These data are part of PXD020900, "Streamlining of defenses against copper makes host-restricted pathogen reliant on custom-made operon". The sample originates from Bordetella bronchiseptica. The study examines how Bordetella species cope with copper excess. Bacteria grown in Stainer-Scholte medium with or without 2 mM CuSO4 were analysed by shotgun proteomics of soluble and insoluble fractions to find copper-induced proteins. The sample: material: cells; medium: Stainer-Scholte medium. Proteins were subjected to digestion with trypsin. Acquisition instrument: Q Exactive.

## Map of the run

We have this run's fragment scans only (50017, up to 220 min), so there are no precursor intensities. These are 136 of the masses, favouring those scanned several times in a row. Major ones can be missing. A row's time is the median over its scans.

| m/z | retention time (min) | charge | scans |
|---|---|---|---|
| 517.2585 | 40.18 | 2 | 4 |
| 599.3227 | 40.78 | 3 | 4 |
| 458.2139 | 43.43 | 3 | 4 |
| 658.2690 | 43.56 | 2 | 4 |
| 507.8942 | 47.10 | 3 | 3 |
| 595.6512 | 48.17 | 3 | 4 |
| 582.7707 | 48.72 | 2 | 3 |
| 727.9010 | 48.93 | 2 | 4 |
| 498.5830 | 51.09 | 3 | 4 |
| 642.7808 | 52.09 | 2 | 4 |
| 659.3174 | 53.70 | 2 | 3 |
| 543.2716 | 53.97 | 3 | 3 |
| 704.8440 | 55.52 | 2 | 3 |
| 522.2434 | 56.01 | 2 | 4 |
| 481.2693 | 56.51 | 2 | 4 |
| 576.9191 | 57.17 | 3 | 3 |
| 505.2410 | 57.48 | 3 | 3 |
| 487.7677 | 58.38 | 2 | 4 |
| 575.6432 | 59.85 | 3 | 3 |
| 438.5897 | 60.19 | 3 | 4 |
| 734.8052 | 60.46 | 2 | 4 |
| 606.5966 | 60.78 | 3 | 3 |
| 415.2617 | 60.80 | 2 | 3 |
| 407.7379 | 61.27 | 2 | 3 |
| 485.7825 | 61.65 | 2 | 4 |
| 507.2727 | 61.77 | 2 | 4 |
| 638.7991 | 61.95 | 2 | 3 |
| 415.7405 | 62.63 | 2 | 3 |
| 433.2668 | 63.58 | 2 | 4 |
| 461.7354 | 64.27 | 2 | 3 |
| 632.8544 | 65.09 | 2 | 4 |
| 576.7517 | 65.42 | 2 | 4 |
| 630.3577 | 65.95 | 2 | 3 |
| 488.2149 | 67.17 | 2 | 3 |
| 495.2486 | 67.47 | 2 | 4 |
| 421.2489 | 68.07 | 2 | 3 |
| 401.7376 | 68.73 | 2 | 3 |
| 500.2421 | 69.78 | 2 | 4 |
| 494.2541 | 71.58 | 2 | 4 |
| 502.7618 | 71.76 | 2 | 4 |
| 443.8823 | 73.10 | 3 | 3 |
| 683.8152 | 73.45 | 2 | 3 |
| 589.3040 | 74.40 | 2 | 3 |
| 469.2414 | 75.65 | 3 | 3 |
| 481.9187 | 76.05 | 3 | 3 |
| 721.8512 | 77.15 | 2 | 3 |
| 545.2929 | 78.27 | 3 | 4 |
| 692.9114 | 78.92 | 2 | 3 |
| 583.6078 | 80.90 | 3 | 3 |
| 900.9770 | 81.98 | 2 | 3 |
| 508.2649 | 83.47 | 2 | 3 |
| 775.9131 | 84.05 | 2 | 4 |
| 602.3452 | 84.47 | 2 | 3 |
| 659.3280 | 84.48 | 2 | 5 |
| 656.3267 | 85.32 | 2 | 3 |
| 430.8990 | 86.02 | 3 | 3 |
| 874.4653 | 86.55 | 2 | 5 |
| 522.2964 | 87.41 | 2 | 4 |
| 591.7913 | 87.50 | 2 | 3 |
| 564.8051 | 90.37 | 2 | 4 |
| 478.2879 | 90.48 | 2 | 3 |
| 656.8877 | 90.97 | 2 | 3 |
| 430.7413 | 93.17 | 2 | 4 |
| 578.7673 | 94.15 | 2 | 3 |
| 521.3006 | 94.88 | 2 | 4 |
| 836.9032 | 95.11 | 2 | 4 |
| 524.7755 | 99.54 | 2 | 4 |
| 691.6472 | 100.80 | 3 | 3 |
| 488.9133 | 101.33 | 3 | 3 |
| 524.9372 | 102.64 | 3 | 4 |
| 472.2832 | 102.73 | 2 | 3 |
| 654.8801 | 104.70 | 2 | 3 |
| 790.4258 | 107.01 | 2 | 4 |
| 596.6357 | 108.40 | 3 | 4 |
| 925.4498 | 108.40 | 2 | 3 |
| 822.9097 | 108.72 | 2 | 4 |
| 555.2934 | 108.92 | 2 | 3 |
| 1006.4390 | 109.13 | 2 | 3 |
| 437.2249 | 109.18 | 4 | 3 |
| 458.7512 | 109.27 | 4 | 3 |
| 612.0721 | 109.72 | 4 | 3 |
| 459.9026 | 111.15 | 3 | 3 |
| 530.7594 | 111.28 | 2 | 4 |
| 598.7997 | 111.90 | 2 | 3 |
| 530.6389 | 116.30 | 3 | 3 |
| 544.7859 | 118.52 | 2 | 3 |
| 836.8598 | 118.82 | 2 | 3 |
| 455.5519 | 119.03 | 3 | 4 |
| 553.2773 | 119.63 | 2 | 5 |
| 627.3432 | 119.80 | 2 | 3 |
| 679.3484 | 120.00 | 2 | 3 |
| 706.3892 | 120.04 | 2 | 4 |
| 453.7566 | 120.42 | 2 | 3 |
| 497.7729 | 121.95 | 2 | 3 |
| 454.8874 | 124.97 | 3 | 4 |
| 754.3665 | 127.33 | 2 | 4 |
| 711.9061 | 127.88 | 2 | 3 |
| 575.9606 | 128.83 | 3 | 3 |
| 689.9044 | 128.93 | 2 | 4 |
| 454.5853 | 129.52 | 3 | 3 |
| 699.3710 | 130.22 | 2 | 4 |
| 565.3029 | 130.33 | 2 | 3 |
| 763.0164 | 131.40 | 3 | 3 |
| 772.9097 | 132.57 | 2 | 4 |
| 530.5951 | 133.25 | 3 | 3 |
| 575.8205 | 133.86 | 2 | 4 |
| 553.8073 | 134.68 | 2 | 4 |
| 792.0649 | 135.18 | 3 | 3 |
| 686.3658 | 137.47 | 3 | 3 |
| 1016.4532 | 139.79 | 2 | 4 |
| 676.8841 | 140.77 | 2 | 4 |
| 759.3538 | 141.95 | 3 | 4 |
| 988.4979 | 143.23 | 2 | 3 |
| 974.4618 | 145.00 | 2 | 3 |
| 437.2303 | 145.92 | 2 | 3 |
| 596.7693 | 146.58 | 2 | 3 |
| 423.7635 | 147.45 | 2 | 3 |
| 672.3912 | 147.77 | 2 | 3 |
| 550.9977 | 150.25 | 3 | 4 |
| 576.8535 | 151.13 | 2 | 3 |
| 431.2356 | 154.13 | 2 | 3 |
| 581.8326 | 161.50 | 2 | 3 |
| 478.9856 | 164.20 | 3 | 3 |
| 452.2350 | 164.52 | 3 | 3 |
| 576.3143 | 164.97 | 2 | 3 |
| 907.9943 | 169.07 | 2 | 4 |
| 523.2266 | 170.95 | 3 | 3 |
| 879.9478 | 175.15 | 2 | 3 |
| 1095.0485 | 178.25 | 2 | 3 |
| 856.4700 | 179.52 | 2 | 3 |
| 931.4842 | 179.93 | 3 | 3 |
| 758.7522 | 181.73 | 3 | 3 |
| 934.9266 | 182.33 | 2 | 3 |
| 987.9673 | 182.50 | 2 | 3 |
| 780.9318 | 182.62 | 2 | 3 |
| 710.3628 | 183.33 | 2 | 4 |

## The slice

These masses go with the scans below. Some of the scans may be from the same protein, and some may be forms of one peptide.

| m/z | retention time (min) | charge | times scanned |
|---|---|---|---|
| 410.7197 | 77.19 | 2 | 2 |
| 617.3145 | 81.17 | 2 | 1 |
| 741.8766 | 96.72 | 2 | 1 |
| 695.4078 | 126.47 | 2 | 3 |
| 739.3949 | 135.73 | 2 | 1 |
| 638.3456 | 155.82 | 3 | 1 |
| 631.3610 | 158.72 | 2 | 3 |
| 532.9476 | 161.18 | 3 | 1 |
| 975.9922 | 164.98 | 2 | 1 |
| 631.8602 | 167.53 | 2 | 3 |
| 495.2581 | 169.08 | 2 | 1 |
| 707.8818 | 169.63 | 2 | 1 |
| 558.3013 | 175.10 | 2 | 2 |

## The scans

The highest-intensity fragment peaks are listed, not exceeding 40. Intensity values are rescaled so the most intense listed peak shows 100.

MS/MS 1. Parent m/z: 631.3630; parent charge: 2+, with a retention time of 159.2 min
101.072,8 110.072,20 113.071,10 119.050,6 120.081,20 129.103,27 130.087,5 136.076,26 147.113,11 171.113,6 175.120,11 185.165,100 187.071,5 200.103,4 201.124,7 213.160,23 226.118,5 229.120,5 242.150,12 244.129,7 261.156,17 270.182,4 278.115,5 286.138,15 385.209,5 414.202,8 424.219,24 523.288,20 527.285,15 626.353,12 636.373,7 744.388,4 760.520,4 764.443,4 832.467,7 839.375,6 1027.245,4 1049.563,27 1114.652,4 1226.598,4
Best candidate: VIGDLQLVYNK
Match confidence: confident
Protein: ATP synthase gamma chain (atpG, Q7WEM8)
Fragment annotation:
* 101.072 = imm(Q)
* 129.103 = y_1-H2O
* 130.087 = y_1-NH3
* 136.076 = imm(Y)
* 147.113 = y_1
* 171.113 = internal-IG
* 185.165 = a_2
* 201.124 = internal-DL-CO
* 213.160 = b_2
* 229.120 = internal-DL
* 242.150 = internal-LQ
* 244.129 = y_2-NH3
* 261.156 = y_2
* 270.182 = b_3
* 278.115 = internal-YN
* 286.138 = internal-IGD
* 385.209 = b_4
* 414.202 = internal-GDLQ
* 424.219 = y_3
* 523.288 = y_4
* 626.353 = b_6
* 636.373 = y_5
* 1049.563 = y_9

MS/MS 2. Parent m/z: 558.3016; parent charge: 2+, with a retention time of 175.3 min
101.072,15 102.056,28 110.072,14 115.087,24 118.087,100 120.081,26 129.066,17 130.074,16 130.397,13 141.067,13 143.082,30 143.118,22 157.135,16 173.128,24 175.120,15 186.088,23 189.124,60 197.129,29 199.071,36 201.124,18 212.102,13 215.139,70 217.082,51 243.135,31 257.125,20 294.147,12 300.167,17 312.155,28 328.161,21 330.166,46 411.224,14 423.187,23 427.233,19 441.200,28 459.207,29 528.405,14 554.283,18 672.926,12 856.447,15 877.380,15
Best candidate: EISEIVGGAAAV
Match confidence: confident
Protein: ATP synthase gamma chain (atpG, Q7WEM8)
Fragment annotation:
* 101.072 = internal-GA-CO
* 102.056 = a_1
* 115.087 = internal-AA-CO
* 118.087 = y_1
* 129.066 = internal-GA
* 143.082 = internal-AA
* 173.128 = internal-IS-CO
* 186.088 = internal-GGA
* 189.124 = y_2
* 199.071 = internal-SE-H2O
* 201.124 = internal-IS
* 215.139 = a_2
* 217.082 = internal-SE
* 243.135 = b_2
* 257.125 = internal-GGAA
* 312.155 = b_3-H2O
* 330.166 = b_3
* 441.200 = b_4-H2O
* 459.207 = b_4
* 554.283 = b_5-H2O
* 856.447 = b_9

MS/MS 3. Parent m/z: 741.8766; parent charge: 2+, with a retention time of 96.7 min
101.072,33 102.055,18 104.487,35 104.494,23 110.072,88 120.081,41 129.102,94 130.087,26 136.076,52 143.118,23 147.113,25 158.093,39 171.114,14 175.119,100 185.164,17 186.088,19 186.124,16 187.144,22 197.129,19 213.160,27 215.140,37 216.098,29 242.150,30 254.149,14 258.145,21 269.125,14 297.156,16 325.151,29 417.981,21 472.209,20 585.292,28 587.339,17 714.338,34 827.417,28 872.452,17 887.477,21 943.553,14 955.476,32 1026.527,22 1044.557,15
Best candidate: AGLTNAQIELC[+57.0215]HR
Match confidence: confident
Protein: RNA methyltransferase, TrmH family, group 1 (L490_1501, A0ABR4RAQ3)
Fragment annotation:
* 101.072 = a_2
* 102.055 = imm(E)
* 110.072 = imm(H)
* 158.093 = y_1-NH3
* 175.119 = y_1
* 242.150 = b_3
* 472.209 = y_3
* 585.292 = y_4
* 714.338 = y_5
* 827.417 = y_6
* 955.476 = y_7

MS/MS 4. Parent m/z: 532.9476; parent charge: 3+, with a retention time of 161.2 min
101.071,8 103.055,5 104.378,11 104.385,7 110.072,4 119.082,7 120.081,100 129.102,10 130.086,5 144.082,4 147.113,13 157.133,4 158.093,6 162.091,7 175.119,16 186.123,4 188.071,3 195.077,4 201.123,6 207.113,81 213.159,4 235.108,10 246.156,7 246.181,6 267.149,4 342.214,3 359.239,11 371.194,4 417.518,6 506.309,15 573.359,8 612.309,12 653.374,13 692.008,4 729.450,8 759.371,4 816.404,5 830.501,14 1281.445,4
Best candidate: TQRPEFGQFFLAR
Match confidence: confident
Protein: Thioesterase domain-containing protein (L490_4507, A0ABR4RLG0)
Fragment annotation:
* 101.071 = imm(Q)
* 120.081 = imm(F)
* 158.093 = y_1-NH3
* 175.119 = y_1
* 246.156 = y_2
* 342.214 = y_3-NH3
* 359.239 = y_3
* 506.309 = y_4
* 612.309 = b_5
* 653.374 = y_5
* 759.371 = b_6
* 816.404 = b_7

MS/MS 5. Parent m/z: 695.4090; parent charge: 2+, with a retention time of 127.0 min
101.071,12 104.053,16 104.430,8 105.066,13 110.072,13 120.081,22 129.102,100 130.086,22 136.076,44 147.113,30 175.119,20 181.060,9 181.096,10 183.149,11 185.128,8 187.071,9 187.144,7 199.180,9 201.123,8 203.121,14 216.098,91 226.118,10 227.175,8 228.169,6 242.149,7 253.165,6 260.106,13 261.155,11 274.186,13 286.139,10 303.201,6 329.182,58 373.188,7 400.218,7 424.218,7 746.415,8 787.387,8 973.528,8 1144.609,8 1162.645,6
Relative to scan 1, this peptide measures about 128.09 Da heavier. Recurring here: scan 1's y_1, y_2 and y_3.
Best candidate: KVIGDLQLVYNK
Match confidence: fairly confident
Protein: ATP synthase gamma chain (atpG, Q7WEM8)
Fragment annotation:
* 101.071 = imm(Q)
* 129.102 = y_1-H2O
* 130.086 = y_1-NH3
* 136.076 = imm(Y)
* 147.113 = y_1
* 228.169 = b_2
* 261.155 = y_2
* 424.218 = y_3
* 1162.645 = y_10

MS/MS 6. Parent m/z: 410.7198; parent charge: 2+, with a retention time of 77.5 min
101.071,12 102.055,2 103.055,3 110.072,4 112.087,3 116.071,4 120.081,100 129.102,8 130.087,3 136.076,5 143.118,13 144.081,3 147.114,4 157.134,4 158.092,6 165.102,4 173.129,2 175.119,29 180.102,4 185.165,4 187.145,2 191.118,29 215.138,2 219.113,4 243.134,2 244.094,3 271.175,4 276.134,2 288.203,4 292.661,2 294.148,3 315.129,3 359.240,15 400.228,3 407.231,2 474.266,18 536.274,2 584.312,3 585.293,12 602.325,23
Best candidate: AFQDALR
Match confidence: confident
Protein: Thioesterase domain-containing protein (L490_4507, A0ABR4RLG0)
Fragment annotation:
* 101.071 = imm(Q)
* 112.087 = imm(R-NH3)
* 120.081 = imm(F)
* 158.092 = y_1-NH3
* 175.119 = y_1
* 191.118 = a_2
* 219.113 = b_2
* 244.094 = internal-QD
* 271.175 = y_2-NH3
* 276.134 = internal-FQ
* 288.203 = y_2
* 292.661 = y_5-H2O++
* 315.129 = internal-QDA
* 359.240 = y_3
* 474.266 = y_4
* 584.312 = y_5-H2O
* 602.325 = y_5

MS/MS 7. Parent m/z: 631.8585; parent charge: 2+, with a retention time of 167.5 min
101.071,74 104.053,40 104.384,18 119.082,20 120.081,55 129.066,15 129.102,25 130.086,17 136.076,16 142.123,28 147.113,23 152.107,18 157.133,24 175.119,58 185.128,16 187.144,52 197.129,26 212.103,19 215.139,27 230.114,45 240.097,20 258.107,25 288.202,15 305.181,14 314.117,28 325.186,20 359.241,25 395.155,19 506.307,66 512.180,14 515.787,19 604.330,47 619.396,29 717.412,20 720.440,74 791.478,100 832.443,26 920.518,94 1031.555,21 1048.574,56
Best candidate: LTQEATLFALR
Match confidence: confident
Protein: YicC family protein (BB2962, A0A0H3LNL0)
Fragment annotation:
* 101.071 = imm(Q)
* 120.081 = imm(F)
* 157.133 = internal-AL-CO
* 175.119 = y_1
* 185.128 = internal-AL
* 187.144 = a_2
* 197.129 = b_2-H2O
* 212.103 = internal-TQ-H2O
* 215.139 = b_2
* 230.114 = internal-TQ
* 240.097 = internal-QE-H2O
* 258.107 = internal-QE
* 288.202 = y_2
* 325.186 = b_3-H2O
* 359.241 = y_3
* 506.307 = y_4
* 515.787 = y_9-H2O++
* 619.396 = y_5
* 720.440 = y_6
* 791.478 = y_7
* 920.518 = y_8
* 1031.555 = y_9-NH3
* 1048.574 = y_9

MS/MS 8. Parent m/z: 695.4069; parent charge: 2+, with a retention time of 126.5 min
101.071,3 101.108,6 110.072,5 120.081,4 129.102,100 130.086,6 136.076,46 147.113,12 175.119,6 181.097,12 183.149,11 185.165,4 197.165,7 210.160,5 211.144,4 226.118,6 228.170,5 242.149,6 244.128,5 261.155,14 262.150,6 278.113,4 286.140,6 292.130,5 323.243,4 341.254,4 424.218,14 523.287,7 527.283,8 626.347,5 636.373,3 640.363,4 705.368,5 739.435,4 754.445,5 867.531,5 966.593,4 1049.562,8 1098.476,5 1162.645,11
Same precursor as scan 5. The peaks in common include scan 5's b_2, y_1, y_2, y_3 and y_10.
Best candidate: KVIGDLQLVYNK
Match confidence: confident
Protein: ATP synthase gamma chain (atpG, Q7WEM8)
Fragment annotation:
* 101.071 = imm(Q)
* 101.108 = a_1
* 129.102 = y_1-H2O
* 130.086 = y_1-NH3
* 136.076 = imm(Y)
* 147.113 = y_1
* 210.160 = b_2-H2O
* 211.144 = b_2-NH3
* 228.170 = b_2
* 242.149 = internal-LQ
* 244.128 = y_2-NH3
* 261.155 = y_2
* 278.113 = internal-YN
* 286.140 = internal-IGD
* 323.243 = b_3-H2O
* 341.254 = b_3
* 424.218 = y_3
* 523.287 = y_4
* 636.373 = y_5
* 754.445 = b_7
* 867.531 = b_8
* 966.593 = b_9
* 1049.562 = y_9
* 1162.645 = y_10

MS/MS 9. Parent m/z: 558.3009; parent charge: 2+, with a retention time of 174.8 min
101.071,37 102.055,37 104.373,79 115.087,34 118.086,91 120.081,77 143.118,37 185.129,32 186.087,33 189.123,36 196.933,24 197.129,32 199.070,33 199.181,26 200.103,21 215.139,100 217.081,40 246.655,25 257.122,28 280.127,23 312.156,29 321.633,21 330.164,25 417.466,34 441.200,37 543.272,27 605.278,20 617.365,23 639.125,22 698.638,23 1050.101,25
Same precursor as scan 2. Recurring here: that scan's b_3, y_1 and y_2.
Best candidate: EISEIVGGAAAV
Match confidence: fairly confident
Protein: ATP synthase gamma chain (atpG, Q7WEM8)
Fragment annotation:
* 102.055 = a_1
* 118.086 = y_1
* 186.087 = internal-GGA
* 189.123 = y_2
* 200.103 = internal-GAA
* 215.139 = a_2
* 257.122 = internal-GGAA
* 312.156 = b_3-H2O
* 330.164 = b_3
* 441.200 = b_4-H2O

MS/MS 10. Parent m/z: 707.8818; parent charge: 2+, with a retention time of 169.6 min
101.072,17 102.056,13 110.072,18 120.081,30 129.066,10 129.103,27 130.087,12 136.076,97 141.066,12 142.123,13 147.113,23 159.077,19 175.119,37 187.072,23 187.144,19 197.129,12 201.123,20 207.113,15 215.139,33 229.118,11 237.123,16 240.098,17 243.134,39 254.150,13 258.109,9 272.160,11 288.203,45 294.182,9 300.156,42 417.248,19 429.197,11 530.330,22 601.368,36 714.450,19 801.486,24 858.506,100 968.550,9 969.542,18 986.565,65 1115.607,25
Best candidate: ADLEQGSLALELR
Match confidence: confident
Protein: YicC family protein (BB2962, A0A0H3LNL0)
Fragment annotation:
* 101.072 = imm(Q)
* 102.056 = imm(E)
* 159.077 = a_2
* 175.119 = y_1
* 187.072 = b_2
* 201.123 = internal-SL
* 215.139 = internal-LE-CO
* 229.118 = internal-DL
* 240.098 = internal-EQ-H2O
* 243.134 = internal-LE
* 258.109 = internal-EQ
* 272.160 = a_3
* 288.203 = y_2
* 300.156 = b_3
* 417.248 = y_3
* 429.197 = b_4
* 530.330 = y_4
* 601.368 = y_5
* 714.450 = y_6
* 801.486 = y_7
* 858.506 = y_8
* 968.550 = y_9-H2O
* 969.542 = y_9-NH3
* 986.565 = y_9
* 1115.607 = y_10

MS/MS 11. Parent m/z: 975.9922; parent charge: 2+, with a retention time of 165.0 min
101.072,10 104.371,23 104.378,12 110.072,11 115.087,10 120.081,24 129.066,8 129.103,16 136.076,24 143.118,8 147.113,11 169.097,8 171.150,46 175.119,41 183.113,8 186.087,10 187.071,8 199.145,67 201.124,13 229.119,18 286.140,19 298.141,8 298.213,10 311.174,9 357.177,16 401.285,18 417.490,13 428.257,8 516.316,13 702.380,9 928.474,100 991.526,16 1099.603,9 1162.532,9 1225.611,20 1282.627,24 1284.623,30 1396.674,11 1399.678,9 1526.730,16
Best candidate: no peptide assigned

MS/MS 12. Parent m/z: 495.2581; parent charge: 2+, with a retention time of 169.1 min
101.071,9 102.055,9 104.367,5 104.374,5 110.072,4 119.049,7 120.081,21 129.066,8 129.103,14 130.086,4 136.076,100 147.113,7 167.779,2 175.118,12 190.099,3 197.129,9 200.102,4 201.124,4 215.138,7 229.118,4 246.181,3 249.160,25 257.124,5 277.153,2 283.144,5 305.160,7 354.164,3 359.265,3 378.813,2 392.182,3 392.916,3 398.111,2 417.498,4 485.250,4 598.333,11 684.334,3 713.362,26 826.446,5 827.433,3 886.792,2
Best candidate: YLDLYFR
Match confidence: confident
Protein: YicC family protein (BB2962, A0A0H3LNL0)
Fragment annotation:
* 120.081 = imm(F)
* 136.076 = imm(Y)
* 175.118 = y_1
* 201.124 = internal-LD-CO
* 229.118 = internal-LD
* 249.160 = a_2
* 277.153 = b_2
* 305.160 = y_2-NH3
* 392.182 = b_3
* 485.250 = y_3
* 598.333 = y_4
* 713.362 = y_5
* 826.446 = y_6

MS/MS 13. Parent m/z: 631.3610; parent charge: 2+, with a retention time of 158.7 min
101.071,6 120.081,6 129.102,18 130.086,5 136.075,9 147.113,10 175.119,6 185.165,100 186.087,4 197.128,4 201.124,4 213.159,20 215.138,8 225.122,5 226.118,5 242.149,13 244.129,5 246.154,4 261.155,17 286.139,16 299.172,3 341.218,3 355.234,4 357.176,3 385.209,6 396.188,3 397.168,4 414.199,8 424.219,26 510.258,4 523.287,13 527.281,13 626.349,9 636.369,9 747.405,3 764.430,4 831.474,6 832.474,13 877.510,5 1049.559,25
The same precursor as scan 1. The peaks in common include scan 1's b_4, b_6, y_1, y_2, y_3, y_4, y_5 and y_9.
Best candidate: VIGDLQLVYNK
Match confidence: confident
Protein: ATP synthase gamma chain (atpG, Q7WEM8)
Fragment annotation:
* 101.071 = imm(Q)
* 129.102 = y_1-H2O
* 130.086 = y_1-NH3
* 136.075 = imm(Y)
* 147.113 = y_1
* 185.165 = a_2
* 213.159 = b_2
* 242.149 = internal-LQ
* 244.129 = y_2-NH3
* 261.155 = y_2
* 286.139 = internal-IGD
* 341.218 = internal-QLV
* 355.234 = internal-LQL
* 357.176 = internal-DLQ
* 385.209 = b_4
* 414.199 = internal-GDLQ
* 424.219 = y_3
* 523.287 = y_4
* 626.349 = b_6
* 636.369 = y_5
* 747.405 = y_6-NH3
* 764.430 = y_6
* 877.510 = y_7
* 1049.559 = y_9

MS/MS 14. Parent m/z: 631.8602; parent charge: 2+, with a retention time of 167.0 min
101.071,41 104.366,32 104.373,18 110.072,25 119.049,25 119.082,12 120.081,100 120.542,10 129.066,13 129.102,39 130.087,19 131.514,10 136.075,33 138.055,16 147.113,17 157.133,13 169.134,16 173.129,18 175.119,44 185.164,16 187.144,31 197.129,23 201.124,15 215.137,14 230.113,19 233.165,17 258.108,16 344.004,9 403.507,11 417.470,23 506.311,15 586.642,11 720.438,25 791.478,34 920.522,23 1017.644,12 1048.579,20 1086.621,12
Same precursor as scan 7. Recurring here: that scan's b_2, y_1, y_4, y_6, y_7, y_8 and y_9.
Best candidate: LTQEATLFALR
Match confidence: confident
Protein: YicC family protein (BB2962, A0A0H3LNL0)
Fragment annotation:
* 101.071 = imm(Q)
* 120.081 = imm(F)
* 175.119 = y_1
* 187.144 = a_2
* 197.129 = b_2-H2O
* 215.137 = b_2
* 506.311 = y_4
* 720.438 = y_6
* 791.478 = y_7
* 920.522 = y_8
* 1048.579 = y_9

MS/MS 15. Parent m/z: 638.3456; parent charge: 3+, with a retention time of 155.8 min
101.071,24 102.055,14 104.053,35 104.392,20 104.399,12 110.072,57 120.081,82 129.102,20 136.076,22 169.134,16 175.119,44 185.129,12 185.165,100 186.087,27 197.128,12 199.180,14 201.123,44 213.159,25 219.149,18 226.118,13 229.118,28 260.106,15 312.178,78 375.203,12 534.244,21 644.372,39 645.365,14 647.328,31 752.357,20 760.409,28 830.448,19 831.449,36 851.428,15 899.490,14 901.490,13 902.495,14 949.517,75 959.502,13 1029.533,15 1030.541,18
Best candidate: IVDGVETHLPQLLADHR
Match confidence: leaning
Protein: YicC family protein (BB2962, A0A0H3LNL0), if the peptide is right
Fragment annotation:
* 101.071 = imm(Q)
* 102.055 = imm(E)
* 110.072 = imm(H)
* 175.119 = y_1
* 185.165 = a_2
* 213.159 = b_2
* 312.178 = y_2
* 851.428 = b_8
* 949.517 = y_8
Probable second peptide in the scan: DAMQAILAQC[+57.0215]R (2+, m/z 638.81): y_4 534.244, y_5 647.328, y_6 760.409, y_7 831.449, y_8 959.502

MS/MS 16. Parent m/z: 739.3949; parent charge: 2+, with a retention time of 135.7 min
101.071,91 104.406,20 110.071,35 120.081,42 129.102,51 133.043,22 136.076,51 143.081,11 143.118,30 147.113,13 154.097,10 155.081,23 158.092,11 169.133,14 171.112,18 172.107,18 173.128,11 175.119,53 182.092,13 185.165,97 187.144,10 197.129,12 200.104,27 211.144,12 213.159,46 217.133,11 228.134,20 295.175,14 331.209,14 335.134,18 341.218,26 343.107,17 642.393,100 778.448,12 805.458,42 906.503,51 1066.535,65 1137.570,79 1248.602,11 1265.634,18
Best candidate: LVQAC[+57.0215]TYPLTGVR
Match confidence: confident
Protein: 3-oxoadipate CoA-transferase subunit B (pcaJ_1, A0ABR4RJY8)
Fragment annotation:
* 101.071 = imm(Q)
* 133.043 = imm(C(cam))
* 136.076 = imm(Y)
* 158.092 = y_1-NH3
* 172.107 = internal-QA-CO
* 175.119 = y_1
* 185.165 = a_2
* 200.104 = internal-QA
* 211.144 = internal-PL
* 213.159 = b_2
* 228.134 = internal-VQ
* 331.209 = y_3
* 341.218 = b_3
* 642.393 = y_6
* 805.458 = y_7
* 906.503 = y_8
* 1066.535 = y_9
* 1137.570 = y_10
* 1248.602 = y_11-NH3
* 1265.634 = y_11

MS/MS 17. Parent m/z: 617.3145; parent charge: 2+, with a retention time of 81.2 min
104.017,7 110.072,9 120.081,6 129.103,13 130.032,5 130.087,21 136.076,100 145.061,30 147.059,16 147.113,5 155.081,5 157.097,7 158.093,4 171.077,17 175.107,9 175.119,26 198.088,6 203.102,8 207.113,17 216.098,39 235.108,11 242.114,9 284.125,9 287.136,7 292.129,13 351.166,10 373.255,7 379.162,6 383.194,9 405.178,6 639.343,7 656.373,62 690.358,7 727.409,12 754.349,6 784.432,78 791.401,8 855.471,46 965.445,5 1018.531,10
Best candidate: SGAYAGAPGEVVR
Match confidence: confident
Protein: Inhibitor of apoptosis-promoting Bax1 (L490_3515, A0ABR4RJB4)
Fragment annotation:
* 136.076 = imm(Y)
* 145.061 = b_2
* 155.081 = internal-PG
* 158.093 = y_1-NH3
* 175.119 = y_1
* 198.088 = b_3-H2O
* 207.113 = internal-AY-CO
* 216.098 = b_3
* 235.108 = internal-AY
* 284.125 = internal-PGE
* 292.129 = internal-GAY
* 351.166 = a_4
* 373.255 = y_3
* 379.162 = b_4
* 383.194 = internal-PGEV
* 639.343 = y_6-NH3
* 656.373 = y_6
* 727.409 = y_7
* 784.432 = y_8
* 855.471 = y_9
* 1018.531 = y_10

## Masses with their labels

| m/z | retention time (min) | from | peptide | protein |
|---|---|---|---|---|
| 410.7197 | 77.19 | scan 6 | AFQDALR | Thioesterase domain-containing protein (A0ABR4RLG0) |
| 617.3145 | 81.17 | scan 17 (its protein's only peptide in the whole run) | SGAYAGAPGEVVR | Inhibitor of apoptosis-promoting Bax1 (A0ABR4RJB4) (rests on one peptide) |
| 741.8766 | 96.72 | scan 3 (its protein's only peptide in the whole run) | AGLTNAQIELC[+57.0215]HR | RNA methyltransferase, TrmH family, group 1 (A0ABR4RAQ3) (rests on one peptide) |
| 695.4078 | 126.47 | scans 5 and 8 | KVIGDLQLVYNK | atpG |
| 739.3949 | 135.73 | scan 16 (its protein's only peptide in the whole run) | LVQAC[+57.0215]TYPLTGVR | 3-oxoadipate CoA-transferase subunit B (A0ABR4RJY8) (rests on one peptide) |
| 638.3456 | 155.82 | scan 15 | IVDGVETHLPQLLADHR (uncertain) | YicC family protein (A0A0H3LNL0), if the peptide is right |
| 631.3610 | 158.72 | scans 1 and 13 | VIGDLQLVYNK | atpG |
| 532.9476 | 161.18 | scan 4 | TQRPEFGQFFLAR | Thioesterase domain-containing protein (A0ABR4RLG0) |
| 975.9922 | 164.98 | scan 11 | not assigned | - |
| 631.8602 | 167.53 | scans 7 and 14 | LTQEATLFALR | YicC family protein (A0A0H3LNL0) |
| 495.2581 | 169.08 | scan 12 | YLDLYFR | YicC family protein (A0A0H3LNL0) |
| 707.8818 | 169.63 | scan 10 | ADLEQGSLALELR | YicC family protein (A0A0H3LNL0) |
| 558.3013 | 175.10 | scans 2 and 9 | EISEIVGGAAAV | atpG |

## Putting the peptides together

- Scans 1, 2, 5, 8, 9 and 13: 3 peptides of ATP synthase gamma chain (atpG, Q7WEM8). These scans cover residues 270-281 and 290-301 of its 301 residues.
- Scans 4 and 6: 2 peptides of Thioesterase domain-containing protein (L490_4507, A0ABR4RLG0). These scans cover residues 9-28 of its 151 residues.
- Scans 7, 10, 12 and 14: 3 peptides of YicC family protein (BB2962, A0A0H3LNL0). These scans cover residues 13-25, 31-37 and 213-223 of its 308 residues. Scan 15 may belong here too.